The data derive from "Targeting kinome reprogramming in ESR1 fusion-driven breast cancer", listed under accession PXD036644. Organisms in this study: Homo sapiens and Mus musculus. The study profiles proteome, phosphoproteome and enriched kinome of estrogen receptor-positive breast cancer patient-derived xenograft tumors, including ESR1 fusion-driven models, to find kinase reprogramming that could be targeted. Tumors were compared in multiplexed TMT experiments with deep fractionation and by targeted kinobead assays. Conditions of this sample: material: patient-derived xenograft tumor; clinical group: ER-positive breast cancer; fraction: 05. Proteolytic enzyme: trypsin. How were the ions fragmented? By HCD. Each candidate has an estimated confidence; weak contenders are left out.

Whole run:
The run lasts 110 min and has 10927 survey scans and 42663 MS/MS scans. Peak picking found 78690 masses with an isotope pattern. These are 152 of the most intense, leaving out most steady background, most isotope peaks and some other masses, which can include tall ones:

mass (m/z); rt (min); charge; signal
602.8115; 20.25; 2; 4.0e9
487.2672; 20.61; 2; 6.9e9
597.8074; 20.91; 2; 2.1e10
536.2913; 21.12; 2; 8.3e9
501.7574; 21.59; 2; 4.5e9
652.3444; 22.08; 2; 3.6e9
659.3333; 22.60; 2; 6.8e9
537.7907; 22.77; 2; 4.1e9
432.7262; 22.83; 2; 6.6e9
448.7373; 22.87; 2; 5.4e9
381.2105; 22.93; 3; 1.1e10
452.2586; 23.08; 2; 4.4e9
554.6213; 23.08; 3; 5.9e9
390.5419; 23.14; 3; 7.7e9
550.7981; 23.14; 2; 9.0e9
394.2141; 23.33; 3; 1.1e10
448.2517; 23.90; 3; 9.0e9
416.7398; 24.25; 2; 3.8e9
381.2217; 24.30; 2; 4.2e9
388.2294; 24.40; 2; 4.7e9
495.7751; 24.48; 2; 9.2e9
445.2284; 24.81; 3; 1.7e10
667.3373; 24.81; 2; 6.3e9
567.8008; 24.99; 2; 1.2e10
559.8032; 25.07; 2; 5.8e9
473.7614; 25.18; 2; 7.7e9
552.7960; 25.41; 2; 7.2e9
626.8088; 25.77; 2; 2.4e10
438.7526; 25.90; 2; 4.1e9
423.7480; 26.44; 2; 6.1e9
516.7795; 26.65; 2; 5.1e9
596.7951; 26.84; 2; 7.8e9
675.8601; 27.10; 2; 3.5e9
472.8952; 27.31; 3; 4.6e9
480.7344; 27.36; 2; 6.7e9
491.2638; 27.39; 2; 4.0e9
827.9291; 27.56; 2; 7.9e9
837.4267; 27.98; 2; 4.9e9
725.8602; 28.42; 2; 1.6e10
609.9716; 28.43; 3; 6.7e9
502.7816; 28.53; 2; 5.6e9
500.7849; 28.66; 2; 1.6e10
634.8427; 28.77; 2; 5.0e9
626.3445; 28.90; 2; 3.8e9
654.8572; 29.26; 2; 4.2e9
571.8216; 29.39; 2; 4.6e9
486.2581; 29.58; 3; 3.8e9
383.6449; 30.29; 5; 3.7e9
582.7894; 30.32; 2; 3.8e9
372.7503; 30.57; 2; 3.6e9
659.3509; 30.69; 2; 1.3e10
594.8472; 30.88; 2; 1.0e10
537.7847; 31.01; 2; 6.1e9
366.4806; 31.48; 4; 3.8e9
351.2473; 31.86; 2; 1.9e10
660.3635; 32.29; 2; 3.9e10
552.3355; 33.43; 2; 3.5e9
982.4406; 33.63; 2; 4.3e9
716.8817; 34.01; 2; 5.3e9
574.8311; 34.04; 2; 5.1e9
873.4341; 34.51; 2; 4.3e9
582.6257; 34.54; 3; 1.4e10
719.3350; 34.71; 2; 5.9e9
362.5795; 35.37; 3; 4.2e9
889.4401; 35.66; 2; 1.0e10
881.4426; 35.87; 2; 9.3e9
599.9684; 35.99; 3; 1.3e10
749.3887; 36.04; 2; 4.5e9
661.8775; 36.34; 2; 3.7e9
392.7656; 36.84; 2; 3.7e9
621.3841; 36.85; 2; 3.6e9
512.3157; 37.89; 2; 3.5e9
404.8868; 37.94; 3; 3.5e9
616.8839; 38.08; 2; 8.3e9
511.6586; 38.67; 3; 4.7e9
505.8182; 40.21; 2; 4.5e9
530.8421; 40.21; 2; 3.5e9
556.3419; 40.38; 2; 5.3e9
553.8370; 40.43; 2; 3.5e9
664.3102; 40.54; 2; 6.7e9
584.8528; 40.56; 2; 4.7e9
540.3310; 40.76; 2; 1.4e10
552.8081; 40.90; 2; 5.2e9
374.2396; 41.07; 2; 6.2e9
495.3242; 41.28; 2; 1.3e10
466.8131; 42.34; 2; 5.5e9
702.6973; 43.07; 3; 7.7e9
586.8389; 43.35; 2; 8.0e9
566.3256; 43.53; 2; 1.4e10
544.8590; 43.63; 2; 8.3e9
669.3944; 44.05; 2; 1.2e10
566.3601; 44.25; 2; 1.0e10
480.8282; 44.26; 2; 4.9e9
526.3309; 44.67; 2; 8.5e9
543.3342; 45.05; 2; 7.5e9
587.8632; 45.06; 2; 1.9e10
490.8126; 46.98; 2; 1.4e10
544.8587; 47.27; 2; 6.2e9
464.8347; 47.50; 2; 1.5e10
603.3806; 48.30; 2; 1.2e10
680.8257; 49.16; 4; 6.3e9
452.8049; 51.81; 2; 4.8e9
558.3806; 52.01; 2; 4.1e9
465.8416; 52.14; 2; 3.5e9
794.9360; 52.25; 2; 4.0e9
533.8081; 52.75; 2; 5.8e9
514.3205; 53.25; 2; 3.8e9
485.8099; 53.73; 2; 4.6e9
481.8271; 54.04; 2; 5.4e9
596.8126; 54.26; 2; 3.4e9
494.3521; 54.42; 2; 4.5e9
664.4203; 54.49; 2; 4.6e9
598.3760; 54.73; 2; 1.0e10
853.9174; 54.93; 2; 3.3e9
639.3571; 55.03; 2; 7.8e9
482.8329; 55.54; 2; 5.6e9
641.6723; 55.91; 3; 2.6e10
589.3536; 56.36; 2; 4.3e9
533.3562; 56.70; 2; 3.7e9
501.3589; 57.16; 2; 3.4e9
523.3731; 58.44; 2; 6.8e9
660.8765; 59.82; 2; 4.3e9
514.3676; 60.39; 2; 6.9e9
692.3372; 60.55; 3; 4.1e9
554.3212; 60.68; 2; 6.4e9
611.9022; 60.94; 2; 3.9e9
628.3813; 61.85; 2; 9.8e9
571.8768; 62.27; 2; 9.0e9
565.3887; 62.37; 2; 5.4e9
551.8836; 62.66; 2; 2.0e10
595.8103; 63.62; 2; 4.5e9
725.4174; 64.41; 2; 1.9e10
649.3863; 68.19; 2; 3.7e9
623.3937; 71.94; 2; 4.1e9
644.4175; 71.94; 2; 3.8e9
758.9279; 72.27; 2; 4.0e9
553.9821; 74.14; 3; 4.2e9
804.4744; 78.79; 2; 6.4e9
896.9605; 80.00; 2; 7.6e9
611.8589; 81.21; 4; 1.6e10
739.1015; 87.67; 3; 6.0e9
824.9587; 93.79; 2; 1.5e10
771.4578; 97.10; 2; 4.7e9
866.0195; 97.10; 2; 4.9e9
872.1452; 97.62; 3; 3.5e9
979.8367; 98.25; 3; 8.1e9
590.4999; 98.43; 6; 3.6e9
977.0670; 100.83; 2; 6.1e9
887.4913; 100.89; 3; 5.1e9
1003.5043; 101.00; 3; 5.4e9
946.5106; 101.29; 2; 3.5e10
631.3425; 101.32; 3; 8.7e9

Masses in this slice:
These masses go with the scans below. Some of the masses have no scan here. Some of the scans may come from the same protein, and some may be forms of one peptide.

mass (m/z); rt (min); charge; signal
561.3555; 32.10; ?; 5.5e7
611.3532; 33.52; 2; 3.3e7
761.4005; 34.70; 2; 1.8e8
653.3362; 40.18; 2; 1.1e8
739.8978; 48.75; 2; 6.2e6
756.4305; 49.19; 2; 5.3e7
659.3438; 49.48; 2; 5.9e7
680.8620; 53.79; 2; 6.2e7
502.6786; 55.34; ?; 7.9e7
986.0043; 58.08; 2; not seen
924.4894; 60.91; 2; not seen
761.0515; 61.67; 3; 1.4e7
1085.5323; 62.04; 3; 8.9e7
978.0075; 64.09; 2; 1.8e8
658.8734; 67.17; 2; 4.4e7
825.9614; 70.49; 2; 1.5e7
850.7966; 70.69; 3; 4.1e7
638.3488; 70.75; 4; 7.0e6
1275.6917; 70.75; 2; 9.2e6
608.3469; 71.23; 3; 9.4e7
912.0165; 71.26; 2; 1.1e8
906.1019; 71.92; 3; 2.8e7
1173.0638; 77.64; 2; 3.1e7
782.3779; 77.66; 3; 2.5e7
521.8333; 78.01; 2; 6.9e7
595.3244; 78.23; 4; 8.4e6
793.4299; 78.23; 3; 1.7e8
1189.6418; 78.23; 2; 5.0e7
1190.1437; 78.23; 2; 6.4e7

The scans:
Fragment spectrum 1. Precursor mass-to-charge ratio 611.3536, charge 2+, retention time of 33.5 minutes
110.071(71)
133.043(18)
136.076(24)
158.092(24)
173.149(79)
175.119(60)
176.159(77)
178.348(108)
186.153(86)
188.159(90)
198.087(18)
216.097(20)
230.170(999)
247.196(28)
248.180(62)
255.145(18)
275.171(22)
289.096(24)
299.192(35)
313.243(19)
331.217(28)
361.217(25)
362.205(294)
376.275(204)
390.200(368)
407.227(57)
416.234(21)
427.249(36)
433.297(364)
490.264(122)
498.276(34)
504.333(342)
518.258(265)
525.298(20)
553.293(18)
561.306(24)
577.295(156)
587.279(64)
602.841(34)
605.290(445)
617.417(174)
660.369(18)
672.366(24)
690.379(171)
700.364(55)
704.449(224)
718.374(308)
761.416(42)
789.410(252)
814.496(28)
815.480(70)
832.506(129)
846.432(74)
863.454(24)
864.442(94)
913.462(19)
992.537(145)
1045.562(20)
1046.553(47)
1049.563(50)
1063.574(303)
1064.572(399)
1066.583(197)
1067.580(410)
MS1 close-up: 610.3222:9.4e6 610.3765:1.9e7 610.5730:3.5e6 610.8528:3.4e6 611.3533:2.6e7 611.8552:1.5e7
Leading candidate: (+229.16)-C(+57.02)QSLAGK(+229.16)
Probability: 0.99
Protein: Dihydropteridine reductase (QDPR, P09417)
Fragment assignments: 133.043: C(cam) immonium, 198.087: int QS-H2O, 216.097: int QS, 230.170: intact tag, 362.205: a1, 376.275: y1, 390.200: b1, 433.297: y2, 490.264: a2, 504.333: y3, 518.258: b2, 577.295: a3, 587.279: b3-H2O, 602.841: prec-NH3 2+, 605.290: b3, 617.417: y4, 690.379: a4, 700.364: b4-H2O, 704.449: y5, 718.374: b4, 761.416: a5, 789.410: b5, 814.496: y6-H2O, 815.480: y6-NH3, 832.506: y6, 846.432: b6

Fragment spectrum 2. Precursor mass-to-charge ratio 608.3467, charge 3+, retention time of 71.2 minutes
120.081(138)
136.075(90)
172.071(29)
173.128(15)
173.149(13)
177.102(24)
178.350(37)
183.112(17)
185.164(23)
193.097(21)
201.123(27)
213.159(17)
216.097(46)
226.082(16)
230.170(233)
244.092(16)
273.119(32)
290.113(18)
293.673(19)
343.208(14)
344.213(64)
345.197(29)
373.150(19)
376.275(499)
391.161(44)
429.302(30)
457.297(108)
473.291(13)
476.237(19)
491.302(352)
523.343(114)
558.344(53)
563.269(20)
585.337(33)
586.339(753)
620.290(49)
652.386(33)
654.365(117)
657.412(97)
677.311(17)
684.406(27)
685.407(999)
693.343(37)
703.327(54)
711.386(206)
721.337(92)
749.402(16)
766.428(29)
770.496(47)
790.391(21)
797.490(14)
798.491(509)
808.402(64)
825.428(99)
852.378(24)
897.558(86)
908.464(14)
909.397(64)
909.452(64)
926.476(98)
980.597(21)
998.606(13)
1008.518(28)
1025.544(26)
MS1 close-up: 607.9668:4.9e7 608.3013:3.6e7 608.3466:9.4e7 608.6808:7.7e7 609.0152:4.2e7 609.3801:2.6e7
Leading candidate: (+229.16)-NLEVIVTNGYDK(+229.16)
Probability: 0.99
Protein: Acyl-CoA-binding domain-containing protein 5 (ACBD5, Q5T8D3)
Fragment assignments: 136.075: Y immonium, 172.071: int NG, 173.128: int VT-CO, 183.112: int VT-H2O, 185.164: int VI-CO, 201.123: int VT, 213.159: int VI, 216.097: int TN, 230.170: intact tag, 273.119: int TNG, 344.213: b1, 376.275: y1, 429.302: a2, 457.297: b2, 473.291: y2-H2O, 491.302: y2, 558.344: a3, 586.339: b3, 654.365: y3, 657.412: a4, 685.407: b4, 711.386: y4, 770.496: a5, 798.491: b5, 808.402: y5-NH3, 825.428: y5, 897.558: b6, 908.464: y6-H2O, 909.452: y6-NH3, 926.476: y6, 980.597: b7-H2O, 998.606: b7, 1008.518: y7-NH3, 1025.544: y7

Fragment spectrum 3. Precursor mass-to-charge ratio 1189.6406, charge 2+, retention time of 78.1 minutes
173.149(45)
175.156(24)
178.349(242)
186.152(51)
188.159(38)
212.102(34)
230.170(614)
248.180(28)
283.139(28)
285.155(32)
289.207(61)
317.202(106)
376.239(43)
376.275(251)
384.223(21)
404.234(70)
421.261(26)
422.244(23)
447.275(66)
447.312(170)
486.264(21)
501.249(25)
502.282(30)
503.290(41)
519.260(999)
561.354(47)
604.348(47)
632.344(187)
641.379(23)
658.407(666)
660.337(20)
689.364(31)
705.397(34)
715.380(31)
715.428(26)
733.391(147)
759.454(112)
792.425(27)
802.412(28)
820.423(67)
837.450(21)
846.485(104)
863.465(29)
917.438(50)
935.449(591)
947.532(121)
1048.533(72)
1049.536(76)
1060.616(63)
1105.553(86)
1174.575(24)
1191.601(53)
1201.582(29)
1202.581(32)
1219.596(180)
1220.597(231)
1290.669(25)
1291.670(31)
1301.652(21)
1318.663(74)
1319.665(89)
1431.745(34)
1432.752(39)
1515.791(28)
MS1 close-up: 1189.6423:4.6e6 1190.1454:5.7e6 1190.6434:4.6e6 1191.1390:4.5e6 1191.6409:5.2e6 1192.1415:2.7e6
Leading candidate: (+229.16)-SSDITSDLGNVLTSTPNAK(+229.16)
Probability: 0.99
Protein: a variant or close relative of Acyl-CoA-binding domain-containing protein 5 (ACBD5, Q5T8D3)
Fragment assignments: 212.102: int PN, 230.170: intact tag, 283.139: int PNA, 285.155: int LGN, 289.207: a1, 317.202: b1, 376.239: a2, 376.275: y1, 384.223: int LGNV, 404.234: b2, 447.312: y2, 501.249: b3-H2O, 519.260: b3, 561.354: y3, 604.348: a4, 632.344: b4, 641.379: y4-NH3, 658.407: y4, 705.397: a5, 715.380: b5-H2O, 733.391: b5, 759.454: y5, 792.425: a6, 802.412: b6-H2O, 820.423: b6, 846.485: y6, 917.438: b7-H2O, 935.449: b7, 947.532: y7, 1048.533: b8, 1049.536: b8 13C, 1060.616: y8, 1105.553: b9, 1191.601: a10, 1201.582: b10-H2O, 1202.581: b10-NH3, 1219.596: b10, 1220.597: b10 13C, 1290.669: a11, 1291.670: a11 13C, 1318.663: b11, 1319.665: b11 13C, 1431.745: b12, 1432.752: b12 13C

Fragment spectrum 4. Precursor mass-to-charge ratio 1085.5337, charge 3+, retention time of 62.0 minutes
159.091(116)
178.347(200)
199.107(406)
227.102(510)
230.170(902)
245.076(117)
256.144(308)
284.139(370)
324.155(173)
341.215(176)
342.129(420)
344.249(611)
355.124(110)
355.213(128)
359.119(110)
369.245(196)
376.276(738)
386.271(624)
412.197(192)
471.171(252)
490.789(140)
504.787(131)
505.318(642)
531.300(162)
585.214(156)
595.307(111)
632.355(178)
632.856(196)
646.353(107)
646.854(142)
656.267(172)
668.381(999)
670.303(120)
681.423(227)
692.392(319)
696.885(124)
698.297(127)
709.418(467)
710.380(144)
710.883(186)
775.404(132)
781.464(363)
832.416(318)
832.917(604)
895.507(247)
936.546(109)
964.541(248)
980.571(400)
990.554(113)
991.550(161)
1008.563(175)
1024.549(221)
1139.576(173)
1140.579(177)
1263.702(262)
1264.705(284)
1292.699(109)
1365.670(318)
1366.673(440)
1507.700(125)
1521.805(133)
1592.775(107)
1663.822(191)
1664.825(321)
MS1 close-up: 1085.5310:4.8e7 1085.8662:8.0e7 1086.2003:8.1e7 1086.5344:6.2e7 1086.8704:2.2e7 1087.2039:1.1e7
Leading candidate: (+229.16)-RPPEPTTPWQEDPEPEDENLYEK(+229.16)
Probability: 0.99
Protein: NADH dehydrogenase [ubiquinone] 1 beta subcomplex subunit 11, mitochondrial (NDUFB11, Q9NX14)
Fragment assignments: 159.091: W immonium, 230.170: intact tag, 324.155: int PPE, 342.129: int EDP, 355.213: b4 2+, 359.119: int DEN, 376.276: y1, 386.271: b1, 412.197: int PWQ, 471.171: int EDPE, 504.787: b7 2+, 505.318: y2, 585.214: int PEDEN, 646.353: b9 2+, 646.854: b9 2+ 13C, 656.267: int PWQED, 668.381: y3, 681.423: a4, 692.392: b4-NH3, 698.297: int PEDENL, 709.418: b4, 710.380: b10 2+, 710.883: b10 2+ 13C, 781.464: y4, 832.416: b12 2+, 832.917: b12 2+ 13C, 895.507: y5, 980.571: a7, 990.554: b7-H2O, 1008.563: b7, 1024.549: y6, 1139.576: y7, 1140.579: y7 13C, 1365.670: y9, 1366.673: y9 13C, 1663.822: b12, 1664.825: b12 13C

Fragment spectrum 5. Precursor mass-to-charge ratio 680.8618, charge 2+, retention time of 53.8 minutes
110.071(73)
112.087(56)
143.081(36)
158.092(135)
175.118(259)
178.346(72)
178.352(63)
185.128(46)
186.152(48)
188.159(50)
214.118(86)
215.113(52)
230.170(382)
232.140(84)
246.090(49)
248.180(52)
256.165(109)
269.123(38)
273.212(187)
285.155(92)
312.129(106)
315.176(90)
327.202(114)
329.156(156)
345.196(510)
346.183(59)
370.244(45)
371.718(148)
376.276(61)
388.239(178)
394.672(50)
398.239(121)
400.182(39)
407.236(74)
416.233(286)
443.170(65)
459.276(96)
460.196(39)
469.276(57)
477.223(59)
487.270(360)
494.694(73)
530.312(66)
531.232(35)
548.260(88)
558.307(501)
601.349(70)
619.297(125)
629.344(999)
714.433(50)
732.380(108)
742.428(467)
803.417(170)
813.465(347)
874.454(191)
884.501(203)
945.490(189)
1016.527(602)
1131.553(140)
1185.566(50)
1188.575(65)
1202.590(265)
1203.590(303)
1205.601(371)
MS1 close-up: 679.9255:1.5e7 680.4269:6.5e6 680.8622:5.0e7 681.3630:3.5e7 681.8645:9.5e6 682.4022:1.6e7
Leading candidate: (+229.16)-DAAAALAAMNGR
Probability: 0.99
Protein: Nucleolysin TIAR (TIAL1, Q01085)
Fragment assignments: 112.087: R-NH3 immonium, 143.081: int AA, 158.092: y1-NH3, 175.118: y1, 185.128: int AL, 214.118: int AAA, 215.113: y2-NH3, 230.170: intact tag, 232.140: y2, 246.090: int MN, 256.165: int AAL, 285.155: int AAAA, 327.202: int AAAL, 329.156: y3-NH3, 345.196: b1, 346.183: y3, 388.239: a2, 416.233: b2, 459.276: a3, 460.196: y4-NH3, 477.223: y4, 487.270: b3, 530.312: a4, 531.232: y5-NH3, 548.260: y5, 558.307: b4, 601.349: a5, 619.297: y6, 629.344: b5, 714.433: a6, 732.380: y7, 742.428: b6, 803.417: y8, 813.465: b7, 874.454: y9, 884.501: b8, 945.490: y10, 1016.527: y11

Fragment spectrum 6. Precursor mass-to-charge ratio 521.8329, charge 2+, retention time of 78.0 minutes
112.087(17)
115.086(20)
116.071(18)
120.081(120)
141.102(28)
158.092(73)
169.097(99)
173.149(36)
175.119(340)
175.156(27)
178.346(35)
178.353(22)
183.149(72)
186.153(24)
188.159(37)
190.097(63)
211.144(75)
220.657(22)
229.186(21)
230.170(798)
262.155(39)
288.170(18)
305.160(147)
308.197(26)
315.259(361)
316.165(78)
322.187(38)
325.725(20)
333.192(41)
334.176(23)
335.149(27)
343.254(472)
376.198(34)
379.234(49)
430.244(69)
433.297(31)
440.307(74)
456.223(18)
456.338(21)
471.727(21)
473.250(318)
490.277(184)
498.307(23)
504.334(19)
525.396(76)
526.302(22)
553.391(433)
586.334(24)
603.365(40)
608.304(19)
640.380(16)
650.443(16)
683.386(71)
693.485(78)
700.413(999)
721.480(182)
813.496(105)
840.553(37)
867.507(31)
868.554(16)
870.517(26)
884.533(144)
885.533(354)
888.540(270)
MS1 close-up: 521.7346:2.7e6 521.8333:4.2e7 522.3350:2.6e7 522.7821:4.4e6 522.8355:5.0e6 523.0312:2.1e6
Leading candidate: (+229.16)-LPLPAFR
Probability: 0.99
Protein: Rab-like protein 6 (RABL6, Q3YEC7)
Fragment assignments: 112.087: R-NH3 immonium, 120.081: F immonium, 141.102: int PA-CO, 158.092: y1-NH3, 169.097: int PA, 175.119: y1, 183.149: int PL-CO, 211.144: int PL, 230.170: intact tag, 305.160: y2-NH3, 308.197: int PLP, 315.259: a1, 316.165: int PAF, 322.187: y2, 343.254: b1, 376.198: y3-NH3, 379.234: int PLPA, 440.307: b2, 473.250: y4-NH3, 490.277: y4, 525.396: a3, 526.302: int PLPAF, 553.391: b3, 586.334: y5-NH3, 603.365: y5, 650.443: b4, 683.386: y6-NH3, 693.485: a5, 700.413: y6, 721.480: b5, 840.553: a6, 868.554: b6

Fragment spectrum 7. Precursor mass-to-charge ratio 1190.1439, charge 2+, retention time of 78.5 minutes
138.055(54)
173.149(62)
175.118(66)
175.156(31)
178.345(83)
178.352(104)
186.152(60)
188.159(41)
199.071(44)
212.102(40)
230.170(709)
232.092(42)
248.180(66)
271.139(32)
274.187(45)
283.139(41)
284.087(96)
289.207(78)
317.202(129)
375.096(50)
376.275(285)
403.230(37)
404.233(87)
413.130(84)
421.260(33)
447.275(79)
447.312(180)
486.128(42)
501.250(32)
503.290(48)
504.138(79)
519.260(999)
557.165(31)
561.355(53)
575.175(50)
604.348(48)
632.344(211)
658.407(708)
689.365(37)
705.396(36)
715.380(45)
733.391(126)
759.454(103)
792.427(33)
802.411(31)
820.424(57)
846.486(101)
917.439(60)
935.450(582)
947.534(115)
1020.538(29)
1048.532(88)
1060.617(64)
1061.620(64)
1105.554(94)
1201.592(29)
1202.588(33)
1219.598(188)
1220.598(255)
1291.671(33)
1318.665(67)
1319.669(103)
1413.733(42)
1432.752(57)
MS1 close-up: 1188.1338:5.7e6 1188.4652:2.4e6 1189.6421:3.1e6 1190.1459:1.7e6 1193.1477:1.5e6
Leading candidate: (+229.16)-SSDITSDLGNVLTSTPNAK(+229.16) as its M+1 isotope
Probability: 0.99
Protein: a variant or close relative of Acyl-CoA-binding domain-containing protein 5 (ACBD5, Q5T8D3)
Fragment assignments: 212.102: int PN, 230.170: intact tag, 271.139: int GNV, 283.139: int PNA, 289.207: a1, 317.202: b1, 376.275: y1, 404.233: b2, 447.312: y2, 501.250: b3-H2O, 519.260: b3, 561.355: y3, 604.348: a4, 632.344: b4, 658.407: y4, 705.396: a5, 715.380: b5-H2O, 733.391: b5, 759.454: y5, 792.427: a6, 802.411: b6-H2O, 820.424: b6, 846.486: y6, 917.439: b7-H2O, 935.450: b7, 947.534: y7, 1020.538: a8, 1048.532: b8, 1060.617: y8, 1061.620: y8 13C, 1105.554: b9, 1201.592: b10-H2O, 1202.588: b10-H2O 13C, 1219.598: b10, 1220.598: b10 13C, 1318.665: b11, 1319.669: b11 13C, 1413.733: b12-H2O

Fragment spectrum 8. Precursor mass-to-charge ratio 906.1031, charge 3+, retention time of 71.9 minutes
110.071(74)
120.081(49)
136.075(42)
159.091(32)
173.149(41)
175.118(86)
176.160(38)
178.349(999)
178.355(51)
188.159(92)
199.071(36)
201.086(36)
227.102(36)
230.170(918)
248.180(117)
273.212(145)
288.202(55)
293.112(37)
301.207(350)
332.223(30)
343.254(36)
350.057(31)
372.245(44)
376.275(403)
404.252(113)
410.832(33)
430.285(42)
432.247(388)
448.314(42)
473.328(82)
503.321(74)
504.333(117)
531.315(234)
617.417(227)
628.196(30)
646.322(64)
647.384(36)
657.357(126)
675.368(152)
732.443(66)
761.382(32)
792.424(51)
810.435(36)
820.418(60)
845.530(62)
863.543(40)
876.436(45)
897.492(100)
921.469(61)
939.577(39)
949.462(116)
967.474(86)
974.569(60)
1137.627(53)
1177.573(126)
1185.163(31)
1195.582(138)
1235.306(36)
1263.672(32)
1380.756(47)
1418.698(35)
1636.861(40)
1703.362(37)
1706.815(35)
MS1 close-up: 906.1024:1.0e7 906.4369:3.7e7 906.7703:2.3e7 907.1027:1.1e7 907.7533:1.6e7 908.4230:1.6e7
Leading candidate: unidentified

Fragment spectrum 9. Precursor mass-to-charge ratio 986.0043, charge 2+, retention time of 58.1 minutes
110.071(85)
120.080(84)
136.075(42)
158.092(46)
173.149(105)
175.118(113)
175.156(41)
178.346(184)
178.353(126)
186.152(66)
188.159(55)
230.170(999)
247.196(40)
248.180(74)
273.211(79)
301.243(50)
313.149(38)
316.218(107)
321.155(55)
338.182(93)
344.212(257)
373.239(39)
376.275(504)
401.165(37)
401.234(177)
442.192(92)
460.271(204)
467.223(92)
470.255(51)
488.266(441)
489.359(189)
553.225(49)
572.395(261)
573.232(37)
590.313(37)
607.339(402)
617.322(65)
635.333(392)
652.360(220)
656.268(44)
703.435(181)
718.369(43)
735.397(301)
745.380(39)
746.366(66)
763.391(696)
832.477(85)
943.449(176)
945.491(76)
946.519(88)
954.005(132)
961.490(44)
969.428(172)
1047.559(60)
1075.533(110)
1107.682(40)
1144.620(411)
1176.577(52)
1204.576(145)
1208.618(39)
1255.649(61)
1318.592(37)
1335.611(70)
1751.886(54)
Leading candidate: (+229.16)-NGSFQPTNEMM(+15.99)LK(+229.16)
Probability: 0.95
Protein: Acyl-CoA-binding domain-containing protein 5 (ACBD5, Q5T8D3)
Fragment assignments: 120.080: F immonium, 230.170: intact tag, 313.149: int PTN, 316.218: a1, 344.212: b1, 373.239: a2, 376.275: y1, 401.234: b2, 442.192: int PTNE, 460.271: a3, 470.255: b3-H2O, 488.266: b3, 489.359: y2, 572.395: y3-CH4SO, 573.232: int PTNEM, 607.339: a4, 617.322: b4-H2O, 635.333: b4, 703.435: y4-CH4SO, 735.397: a5, 745.380: b5-H2O, 746.366: b5-NH3, 763.391: b5, 832.477: y5-CH4SO, 946.519: y6-CH4SO, 954.005: prec-CH4SO 2+, 961.490: b7, 1075.533: b8, 1144.620: y8-CH4SO, 1176.577: a9, 1204.576: b9, 1208.618: y8, 1318.592: b10-NH3, 1335.611: b10

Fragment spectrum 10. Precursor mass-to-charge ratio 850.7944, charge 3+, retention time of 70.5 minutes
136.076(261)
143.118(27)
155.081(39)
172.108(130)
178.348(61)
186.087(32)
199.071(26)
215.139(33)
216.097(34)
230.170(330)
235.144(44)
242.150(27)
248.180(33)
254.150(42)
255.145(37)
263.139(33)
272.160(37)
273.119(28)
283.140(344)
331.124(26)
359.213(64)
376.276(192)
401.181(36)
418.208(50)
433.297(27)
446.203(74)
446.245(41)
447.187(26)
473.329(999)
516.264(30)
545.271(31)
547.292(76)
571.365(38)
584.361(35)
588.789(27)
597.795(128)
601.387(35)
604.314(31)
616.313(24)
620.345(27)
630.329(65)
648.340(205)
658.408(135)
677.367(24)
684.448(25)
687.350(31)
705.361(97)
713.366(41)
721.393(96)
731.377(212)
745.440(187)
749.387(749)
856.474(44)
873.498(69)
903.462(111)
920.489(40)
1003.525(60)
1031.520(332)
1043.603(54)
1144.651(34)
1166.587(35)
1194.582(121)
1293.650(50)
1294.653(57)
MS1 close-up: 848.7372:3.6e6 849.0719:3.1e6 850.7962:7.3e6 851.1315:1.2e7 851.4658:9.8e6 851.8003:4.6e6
Leading candidate: (+229.16)-ESTTTPGQYVLTGLQSGQPK(+229.16)
Probability: 0.99
Protein: SHC-transforming protein 1 (Shc1, P98083, Mus musculus)
Fragment assignments: 136.076: Y immonium, 155.081: int PG, 186.087: int GQ, 215.139: int LT, 216.097: int QS, 230.170: intact tag, 235.144: int YV-CO, 242.150: int LQ, 254.150: int LTG-H2O, 263.139: int YV, 272.160: int LTG, 273.119: int QSG, 283.140: int PGQ, 359.213: b1, 376.276: y1, 401.181: int QSGQ, 446.203: int PGQY, 446.245: b2, 473.329: y2, 545.271: int PGQYV, 547.292: b3, 584.361: y3-NH3, 601.387: y3, 620.345: a4, 630.329: b4-H2O, 648.340: b4, 658.408: y4, 721.393: a5, 731.377: b5-H2O, 745.440: y5, 749.387: b5, 856.474: y6-NH3, 873.498: y6, 903.462: b7, 1003.525: a8, 1031.520: b8, 1043.603: y8, 1144.651: y9, 1166.587: a9, 1194.582: b9, 1293.650: b10, 1294.653: b10 13C

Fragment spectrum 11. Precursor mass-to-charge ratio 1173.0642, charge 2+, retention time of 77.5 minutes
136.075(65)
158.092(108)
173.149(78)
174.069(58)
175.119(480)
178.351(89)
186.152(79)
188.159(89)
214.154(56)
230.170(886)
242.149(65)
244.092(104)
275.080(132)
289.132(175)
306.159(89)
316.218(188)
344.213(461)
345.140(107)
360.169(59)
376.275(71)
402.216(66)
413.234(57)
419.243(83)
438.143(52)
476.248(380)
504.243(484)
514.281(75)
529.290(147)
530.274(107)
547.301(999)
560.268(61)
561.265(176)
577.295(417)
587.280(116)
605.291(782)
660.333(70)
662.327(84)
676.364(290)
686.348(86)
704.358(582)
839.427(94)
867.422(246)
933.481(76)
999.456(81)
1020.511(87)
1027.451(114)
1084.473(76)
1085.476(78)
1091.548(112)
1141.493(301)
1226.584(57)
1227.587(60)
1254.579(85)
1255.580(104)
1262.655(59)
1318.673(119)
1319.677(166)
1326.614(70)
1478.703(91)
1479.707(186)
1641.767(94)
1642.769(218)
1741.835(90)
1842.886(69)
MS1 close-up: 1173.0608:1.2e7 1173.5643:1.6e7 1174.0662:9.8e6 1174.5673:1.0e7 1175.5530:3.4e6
Leading candidate: (+229.16)-NC(+57.02)TVYC(+57.02)GGIASGLTDQLMR
Probability: 0.99
Protein: Nucleolysin TIAR (TIAL1, Q01085)
Fragment assignments: 136.075: Y immonium, 158.092: y1-NH3, 175.119: y1, 214.154: int QL-CO, 230.170: intact tag, 242.149: int QL, 244.092: int DQ, 275.080: int C(+57.02)GG, 289.132: y2-NH3, 306.159: y2, 316.218: a1, 344.213: b1, 345.140: int TDQ, 402.216: y3-NH3, 419.243: y3, 438.143: int YC(+57.02)GG, 476.248: a2, 504.243: b2, 529.290: y4-H2O, 530.274: y4-NH3, 547.301: y4, 577.295: a3, 587.280: b3-H2O, 605.291: b3, 662.327: y5, 676.364: a4, 686.348: b4-H2O, 704.358: b4, 839.427: a5, 867.422: b5, 933.481: y8, 999.456: a6, 1020.511: y9, 1027.451: b6, 1084.473: b7, 1085.476: b7 13C, 1091.548: y10, 1141.493: b8, 1226.584: a9, 1227.587: a9 13C, 1254.579: b9, 1255.580: b9 13C, 1318.673: y13, 1319.677: y13 13C, 1478.703: y14, 1641.767: y15

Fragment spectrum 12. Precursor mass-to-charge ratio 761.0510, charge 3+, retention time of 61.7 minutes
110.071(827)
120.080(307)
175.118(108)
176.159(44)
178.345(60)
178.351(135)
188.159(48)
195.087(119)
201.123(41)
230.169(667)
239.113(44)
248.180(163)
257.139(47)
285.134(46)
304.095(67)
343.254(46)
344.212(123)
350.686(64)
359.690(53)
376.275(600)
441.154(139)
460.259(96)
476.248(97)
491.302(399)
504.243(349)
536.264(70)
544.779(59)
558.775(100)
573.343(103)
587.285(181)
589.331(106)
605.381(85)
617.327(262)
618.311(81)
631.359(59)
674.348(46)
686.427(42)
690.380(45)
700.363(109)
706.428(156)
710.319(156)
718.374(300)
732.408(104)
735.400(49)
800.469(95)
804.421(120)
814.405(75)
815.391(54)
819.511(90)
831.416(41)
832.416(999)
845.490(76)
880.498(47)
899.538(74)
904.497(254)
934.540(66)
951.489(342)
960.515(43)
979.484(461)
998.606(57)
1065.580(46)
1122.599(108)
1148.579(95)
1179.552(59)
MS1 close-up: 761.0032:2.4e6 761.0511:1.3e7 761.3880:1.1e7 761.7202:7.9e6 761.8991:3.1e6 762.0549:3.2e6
Leading candidate: (+229.16)-NC(+57.02)LTNFHGMDLTRDK(+229.16) as its M+1 isotope
Probability: 0.90
Protein: Small ribosomal subunit protein eS1 (RPS3A, P61247)
Fragment assignments: 110.071: H immonium, 120.080: F immonium, 195.087: int HG, 230.169: intact tag, 257.139: int FH-CO, 285.134: int FH, 304.095: int GMD, 344.212: b1, 376.275: y1, 441.154: int HGMD, 476.248: a2, 491.302: y2, 504.243: b2, 558.775: b7 2+, 587.285: b8 2+, 589.331: a3, 617.327: b3, 690.380: a4, 700.363: b4-H2O, 710.319: b10 2+, 718.374: b4, 804.421: a5, 814.405: b5-H2O, 815.391: b5-NH3, 832.416: b5, 951.489: a6, 979.484: b6

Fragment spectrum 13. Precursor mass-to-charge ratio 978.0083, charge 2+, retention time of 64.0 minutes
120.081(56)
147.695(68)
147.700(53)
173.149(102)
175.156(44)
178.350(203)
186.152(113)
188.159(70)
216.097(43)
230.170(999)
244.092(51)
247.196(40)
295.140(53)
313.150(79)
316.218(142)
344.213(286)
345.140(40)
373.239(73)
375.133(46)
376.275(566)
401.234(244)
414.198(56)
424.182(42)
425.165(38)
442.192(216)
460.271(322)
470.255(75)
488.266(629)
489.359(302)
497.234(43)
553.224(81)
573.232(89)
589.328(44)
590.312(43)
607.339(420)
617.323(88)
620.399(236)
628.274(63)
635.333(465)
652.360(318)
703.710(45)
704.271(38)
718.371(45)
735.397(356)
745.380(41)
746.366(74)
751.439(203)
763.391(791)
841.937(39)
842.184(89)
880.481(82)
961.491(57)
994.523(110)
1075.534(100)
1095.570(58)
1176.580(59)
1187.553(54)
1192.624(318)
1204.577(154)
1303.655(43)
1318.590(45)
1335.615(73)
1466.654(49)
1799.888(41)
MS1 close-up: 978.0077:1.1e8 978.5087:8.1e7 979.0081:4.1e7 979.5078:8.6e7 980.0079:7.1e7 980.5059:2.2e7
Against scan 9, the neutral mass is about 15.99 Da lighter. Recurring here: that scan's b4, b5, b7, b8, b9, b10, y1 and y2. Moved by the same mass: that scan's y8 to 1192.624.
Leading candidate: (+229.16)-NGSFQPTNEMMLK(+229.16)
Probability: 0.99
Protein: Acyl-CoA-binding domain-containing protein 5 (ACBD5, Q5T8D3)
Fragment assignments: 120.081: F immonium, 216.097: int TN, 230.170: intact tag, 244.092: int NE, 295.140: int PTN-H2O, 313.150: int PTN, 316.218: a1, 344.213: b1, 345.140: int TNE, 373.239: a2, 375.133: int NEM, 376.275: y1, 401.234: b2, 442.192: int PTNE, 460.271: a3, 470.255: b3-H2O, 488.266: b3, 489.359: y2, 573.232: int PTNEM, 607.339: a4, 617.323: b4-H2O, 620.399: y3, 635.333: b4, 704.271: int PTNEMM, 735.397: a5, 745.380: b5-H2O, 746.366: b5-NH3, 751.439: y4, 763.391: b5, 880.481: y5, 961.491: b7, 994.523: y6, 1075.534: b8, 1095.570: y7, 1176.580: a9, 1187.553: b9-NH3, 1192.624: y8, 1204.577: b9, 1303.655: y9-NH3, 1318.590: b10-NH3, 1335.615: b10, 1466.654: b11

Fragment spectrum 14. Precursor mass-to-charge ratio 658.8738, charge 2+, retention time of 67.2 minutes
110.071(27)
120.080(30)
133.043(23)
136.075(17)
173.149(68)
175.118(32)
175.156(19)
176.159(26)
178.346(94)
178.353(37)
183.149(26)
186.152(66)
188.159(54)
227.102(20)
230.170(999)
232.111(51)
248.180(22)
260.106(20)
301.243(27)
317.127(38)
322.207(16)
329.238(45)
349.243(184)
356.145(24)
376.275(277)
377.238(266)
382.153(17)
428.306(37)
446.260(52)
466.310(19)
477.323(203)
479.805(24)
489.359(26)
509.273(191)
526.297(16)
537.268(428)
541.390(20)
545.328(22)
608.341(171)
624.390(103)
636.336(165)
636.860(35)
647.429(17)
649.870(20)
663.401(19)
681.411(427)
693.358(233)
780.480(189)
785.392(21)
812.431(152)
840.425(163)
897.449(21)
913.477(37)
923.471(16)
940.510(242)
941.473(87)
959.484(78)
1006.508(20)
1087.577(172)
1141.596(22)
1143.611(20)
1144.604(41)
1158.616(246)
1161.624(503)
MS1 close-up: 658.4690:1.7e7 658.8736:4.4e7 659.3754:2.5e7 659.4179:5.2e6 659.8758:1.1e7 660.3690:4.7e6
Leading candidate: (+229.16)-FC(+57.02)VGFTK(+229.16)
Probability: 0.99
Protein: Small ribosomal subunit protein eS1 (RPS3A, P61247)
Fragment assignments: 120.080: F immonium, 133.043: C(cam) immonium, 230.170: intact tag, 232.111: int C(+57.02)V-CO, 260.106: int C(+57.02)V, 317.127: int C(+57.02)VG, 349.243: a1, 376.275: y1, 377.238: b1, 477.323: y2, 509.273: a2, 537.268: b2, 608.341: a3, 624.390: y3, 636.336: b3, 649.870: prec-H2O 2+, 663.401: y4-H2O, 681.411: y4, 693.358: b4, 780.480: y5, 812.431: a5, 840.425: b5, 913.477: a6, 923.471: b6-H2O, 940.510: y6, 941.473: b6

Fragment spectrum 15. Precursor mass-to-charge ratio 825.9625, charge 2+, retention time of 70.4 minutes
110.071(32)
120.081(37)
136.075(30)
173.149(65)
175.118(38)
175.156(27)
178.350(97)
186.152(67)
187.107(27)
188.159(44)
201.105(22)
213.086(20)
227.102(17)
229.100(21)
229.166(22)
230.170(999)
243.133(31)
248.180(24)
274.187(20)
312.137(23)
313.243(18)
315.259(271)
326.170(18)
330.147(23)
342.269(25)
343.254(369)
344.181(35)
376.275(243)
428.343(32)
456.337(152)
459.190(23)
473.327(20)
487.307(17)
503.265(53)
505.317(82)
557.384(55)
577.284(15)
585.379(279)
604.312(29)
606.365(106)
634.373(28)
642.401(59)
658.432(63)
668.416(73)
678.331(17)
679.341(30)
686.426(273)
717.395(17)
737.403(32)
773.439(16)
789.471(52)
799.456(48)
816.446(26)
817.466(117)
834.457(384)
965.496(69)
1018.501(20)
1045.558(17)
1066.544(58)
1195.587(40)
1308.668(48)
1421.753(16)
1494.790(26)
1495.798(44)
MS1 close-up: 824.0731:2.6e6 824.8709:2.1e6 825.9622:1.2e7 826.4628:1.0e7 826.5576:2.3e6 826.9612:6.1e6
Leading candidate: (+229.16)-IIETMPMTEK(+229.16)
Probability: 0.99
Protein: Acyl-CoA-binding domain-containing protein 5 (ACBD5, Q5T8D3)
Fragment assignments: 201.105: int MP-CO, 229.100: int MP, 230.170: intact tag, 243.133: int IE, 312.137: int TMP-H2O, 315.259: a1, 326.170: int IET-H2O, 330.147: int TMP, 343.254: b1, 344.181: int IET, 376.275: y1, 428.343: a2, 456.337: b2, 459.190: int ETMP, 487.307: y2-H2O, 505.317: y2, 557.384: a3, 585.379: b3, 606.365: y3, 658.432: a4, 668.416: b4-H2O, 686.426: b4, 737.403: y4, 789.471: a5, 799.456: b5-H2O, 816.446: y5-H2O, 817.466: b5, 834.457: y5, 965.496: y6, 1045.558: b7, 1066.544: y7, 1195.587: y8, 1308.668: y9

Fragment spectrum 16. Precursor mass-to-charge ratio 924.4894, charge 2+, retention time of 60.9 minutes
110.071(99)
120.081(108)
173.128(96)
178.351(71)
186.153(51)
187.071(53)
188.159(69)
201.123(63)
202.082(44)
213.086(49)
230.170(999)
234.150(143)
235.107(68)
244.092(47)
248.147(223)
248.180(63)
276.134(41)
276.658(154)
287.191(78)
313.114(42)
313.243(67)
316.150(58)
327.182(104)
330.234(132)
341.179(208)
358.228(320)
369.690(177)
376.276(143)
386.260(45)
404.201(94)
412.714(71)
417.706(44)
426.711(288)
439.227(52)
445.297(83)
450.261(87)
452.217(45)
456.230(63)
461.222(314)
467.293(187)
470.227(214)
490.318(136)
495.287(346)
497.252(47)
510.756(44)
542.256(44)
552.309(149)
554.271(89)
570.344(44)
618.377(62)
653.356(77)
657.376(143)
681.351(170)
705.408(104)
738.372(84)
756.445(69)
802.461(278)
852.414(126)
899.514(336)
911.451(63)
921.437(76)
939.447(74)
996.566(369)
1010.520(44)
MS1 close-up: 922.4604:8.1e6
Leading candidate: unidentified

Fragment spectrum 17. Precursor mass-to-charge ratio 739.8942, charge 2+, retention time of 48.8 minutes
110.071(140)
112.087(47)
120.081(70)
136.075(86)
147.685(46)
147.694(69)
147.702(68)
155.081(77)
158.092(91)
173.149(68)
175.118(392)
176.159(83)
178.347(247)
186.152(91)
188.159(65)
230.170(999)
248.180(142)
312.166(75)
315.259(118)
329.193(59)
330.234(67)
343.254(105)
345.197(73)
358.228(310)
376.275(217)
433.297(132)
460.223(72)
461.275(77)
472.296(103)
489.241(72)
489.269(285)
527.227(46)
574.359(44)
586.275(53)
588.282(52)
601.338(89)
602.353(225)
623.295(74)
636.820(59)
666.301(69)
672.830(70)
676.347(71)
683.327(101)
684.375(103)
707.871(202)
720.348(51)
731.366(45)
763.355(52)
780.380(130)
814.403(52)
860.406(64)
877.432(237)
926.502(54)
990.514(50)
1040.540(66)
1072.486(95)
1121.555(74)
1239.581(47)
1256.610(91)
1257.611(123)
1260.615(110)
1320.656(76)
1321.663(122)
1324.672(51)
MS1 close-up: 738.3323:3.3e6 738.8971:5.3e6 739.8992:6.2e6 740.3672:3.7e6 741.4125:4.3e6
Leading candidate: (+229.16)-QMLPPPPC(+57.02)PGR
Probability: 0.99
Protein: SHC-transforming protein 1 (Shc1, P98083, Mus musculus)
Fragment assignments: 112.087: R-NH3 immonium, 158.092: y1-NH3, 175.118: y1, 230.170: intact tag, 312.166: y3-NH3, 329.193: y3, 330.234: a1, 358.228: b1, 461.275: a2, 489.269: b2, 574.359: a3, 586.275: y5, 602.353: b3, 666.301: y6-NH3, 683.327: y6, 763.355: y7-NH3, 780.380: y7, 860.406: y8-NH3, 877.432: y8, 990.514: y9, 1121.555: y10

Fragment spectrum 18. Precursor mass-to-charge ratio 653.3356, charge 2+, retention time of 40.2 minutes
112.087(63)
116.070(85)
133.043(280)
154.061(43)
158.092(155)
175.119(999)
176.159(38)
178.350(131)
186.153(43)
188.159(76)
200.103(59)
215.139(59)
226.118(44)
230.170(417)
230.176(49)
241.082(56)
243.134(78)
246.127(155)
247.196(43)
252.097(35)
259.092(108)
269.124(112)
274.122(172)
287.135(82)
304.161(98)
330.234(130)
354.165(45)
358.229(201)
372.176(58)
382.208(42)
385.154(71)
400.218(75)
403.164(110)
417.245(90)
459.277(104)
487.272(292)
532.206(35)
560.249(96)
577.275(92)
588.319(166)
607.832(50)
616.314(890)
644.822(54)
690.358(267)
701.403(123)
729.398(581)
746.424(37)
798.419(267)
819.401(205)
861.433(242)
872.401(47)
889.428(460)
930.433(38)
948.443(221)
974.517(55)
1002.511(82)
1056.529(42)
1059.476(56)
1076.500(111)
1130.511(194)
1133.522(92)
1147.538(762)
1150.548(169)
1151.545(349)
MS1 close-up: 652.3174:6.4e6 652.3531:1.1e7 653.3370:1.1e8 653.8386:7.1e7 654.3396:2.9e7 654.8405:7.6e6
Leading candidate: (+229.16)-QEELC(+57.02)LER
Probability: 0.99
Protein: Retinol-binding protein 4 (Rbp4, Q00724, Mus musculus)
Fragment assignments: 112.087: R-NH3 immonium, 133.043: C(cam) immonium, 158.092: y1-NH3, 175.119: y1, 215.139: int EL-CO, 230.170: intact tag, 241.082: int EE-H2O, 243.134: int EL, 246.127: int LC(+57.02)-CO, 259.092: int EE, 274.122: int LC(+57.02), 287.135: y2-NH3, 304.161: y2, 330.234: a1, 354.165: int EEL-H2O, 358.229: b1, 372.176: int EEL, 385.154: int ELC(+57.02)-H2O, 400.218: y3-NH3, 403.164: int ELC(+57.02), 417.245: y3, 459.277: a2, 487.272: b2, 532.206: int EELC(+57.02), 560.249: y4-NH3, 577.275: y4, 588.319: a3, 616.314: b3, 644.822: prec-NH3 2+, 690.358: y5, 701.403: a4, 729.398: b4, 819.401: y6, 861.433: a5, 872.401: b5-NH3, 889.428: b5, 930.433: y7-H2O, 948.443: y7, 974.517: a6, 1002.511: b6

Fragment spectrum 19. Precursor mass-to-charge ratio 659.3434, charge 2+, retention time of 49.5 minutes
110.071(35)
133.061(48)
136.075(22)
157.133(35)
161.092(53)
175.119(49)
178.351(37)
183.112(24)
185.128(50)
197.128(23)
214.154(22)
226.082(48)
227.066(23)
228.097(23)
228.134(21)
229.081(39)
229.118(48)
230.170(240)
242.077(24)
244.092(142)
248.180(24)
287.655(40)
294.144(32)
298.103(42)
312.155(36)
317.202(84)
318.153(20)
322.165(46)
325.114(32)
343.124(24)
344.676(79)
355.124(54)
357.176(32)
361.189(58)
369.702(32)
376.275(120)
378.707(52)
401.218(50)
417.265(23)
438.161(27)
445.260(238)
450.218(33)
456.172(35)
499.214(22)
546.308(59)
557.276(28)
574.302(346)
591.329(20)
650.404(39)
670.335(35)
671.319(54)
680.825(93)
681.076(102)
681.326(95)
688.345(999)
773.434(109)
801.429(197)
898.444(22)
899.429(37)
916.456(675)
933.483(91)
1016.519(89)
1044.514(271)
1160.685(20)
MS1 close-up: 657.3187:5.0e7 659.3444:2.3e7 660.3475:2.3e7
Leading candidate: (+229.16)-SQENIDQLAA
Probability: 0.99
Protein: Histone PARylation factor 1 (HPF1, Q9NWY4)
Fragment assignments: 157.133: int LA-CO, 161.092: y2, 185.128: int LA, 226.082: int EN-H2O, 228.134: int NI, 229.118: int ID, 230.170: intact tag, 244.092: int EN, 317.202: b1, 357.176: int ENI, 417.265: a2, 445.260: b2, 546.308: a3, 557.276: b3-NH3, 574.302: b3, 670.335: b4-H2O, 671.319: b4-NH3, 688.345: b4, 773.434: a5, 801.429: b5, 898.444: b6-H2O, 899.429: b6-NH3, 916.456: b6, 1016.519: a7, 1044.514: b7

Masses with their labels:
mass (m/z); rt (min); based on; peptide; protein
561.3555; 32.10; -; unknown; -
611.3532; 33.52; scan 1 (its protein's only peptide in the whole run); (+229.16)-C(+57.02)QSLAGK(+229.16); QDPR (rests on one peptide)
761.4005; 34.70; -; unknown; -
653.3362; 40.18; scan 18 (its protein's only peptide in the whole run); (+229.16)-QEELC(+57.02)LER; Rbp4 (rests on one peptide)
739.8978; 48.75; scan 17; (+229.16)-QMLPPPPC(+57.02)PGR; Shc1
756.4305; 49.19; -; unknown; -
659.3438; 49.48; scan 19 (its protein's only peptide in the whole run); (+229.16)-SQENIDQLAA; HPF1 (rests on one peptide)
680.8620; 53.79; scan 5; (+229.16)-DAAAALAAMNGR; TIAL1
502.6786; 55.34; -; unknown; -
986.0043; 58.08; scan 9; (+229.16)-NGSFQPTNEMM(+15.99)LK(+229.16); ACBD5
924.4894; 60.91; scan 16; unknown; -
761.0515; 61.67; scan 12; (+229.16)-NC(+57.02)LTNFHGMDLTRDK(+229.16) as its M+1 isotope; RPS3A
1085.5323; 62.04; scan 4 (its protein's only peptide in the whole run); (+229.16)-RPPEPTTPWQEDPEPEDENLYEK(+229.16); NDUFB11 (rests on one peptide)
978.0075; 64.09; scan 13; (+229.16)-NGSFQPTNEMMLK(+229.16); ACBD5
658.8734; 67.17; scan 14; (+229.16)-FC(+57.02)VGFTK(+229.16); RPS3A
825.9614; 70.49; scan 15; (+229.16)-IIETMPMTEK(+229.16); ACBD5
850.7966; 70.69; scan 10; (+229.16)-ESTTTPGQYVLTGLQSGQPK(+229.16); Shc1
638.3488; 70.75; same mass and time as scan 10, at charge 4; (+229.16)-ESTTTPGQYVLTGLQSGQPK(+229.16); Shc1
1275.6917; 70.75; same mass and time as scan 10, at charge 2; (+229.16)-ESTTTPGQYVLTGLQSGQPK(+229.16); Shc1
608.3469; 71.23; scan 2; (+229.16)-NLEVIVTNGYDK(+229.16); ACBD5
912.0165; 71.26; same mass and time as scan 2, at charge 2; (+229.16)-NLEVIVTNGYDK(+229.16); ACBD5
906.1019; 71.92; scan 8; unknown; -
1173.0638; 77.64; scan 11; (+229.16)-NC(+57.02)TVYC(+57.02)GGIASGLTDQLMR; TIAL1
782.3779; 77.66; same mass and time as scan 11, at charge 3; (+229.16)-NC(+57.02)TVYC(+57.02)GGIASGLTDQLMR; TIAL1
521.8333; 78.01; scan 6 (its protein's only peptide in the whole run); (+229.16)-LPLPAFR; RABL6 (rests on one peptide)
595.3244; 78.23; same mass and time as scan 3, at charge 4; (+229.16)-SSDITSDLGNVLTSTPNAK(+229.16); a variant or close relative of ACBD5
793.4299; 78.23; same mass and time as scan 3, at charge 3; (+229.16)-SSDITSDLGNVLTSTPNAK(+229.16); a variant or close relative of ACBD5
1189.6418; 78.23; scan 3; (+229.16)-SSDITSDLGNVLTSTPNAK(+229.16); a variant or close relative of ACBD5
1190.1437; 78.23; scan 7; (+229.16)-SSDITSDLGNVLTSTPNAK(+229.16) as its M+1 isotope; a variant or close relative of ACBD5

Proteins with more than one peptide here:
- Scans 2, 3, 7, 9, 13 and 15: 4 peptides of Acyl-CoA-binding domain-containing protein 5 (ACBD5, Q5T8D3) or of its close relatives.
- Scans 5 and 11: 2 peptides of Nucleolysin TIAR (TIAL1, Q01085). These scans cover residues 60-71 and 204-222 of its 375 residues.
- Scans 10 and 17: 2 peptides of SHC-transforming protein 1 (Shc1, P98083, Mus musculus). These scans cover residues 405-415 and 508-527 of its 579 residues.
- Scans 12 and 14: 2 peptides of Small ribosomal subunit protein eS1 (RPS3A, P61247). These scans cover residues 95-109 and 138-144 of its 264 residues.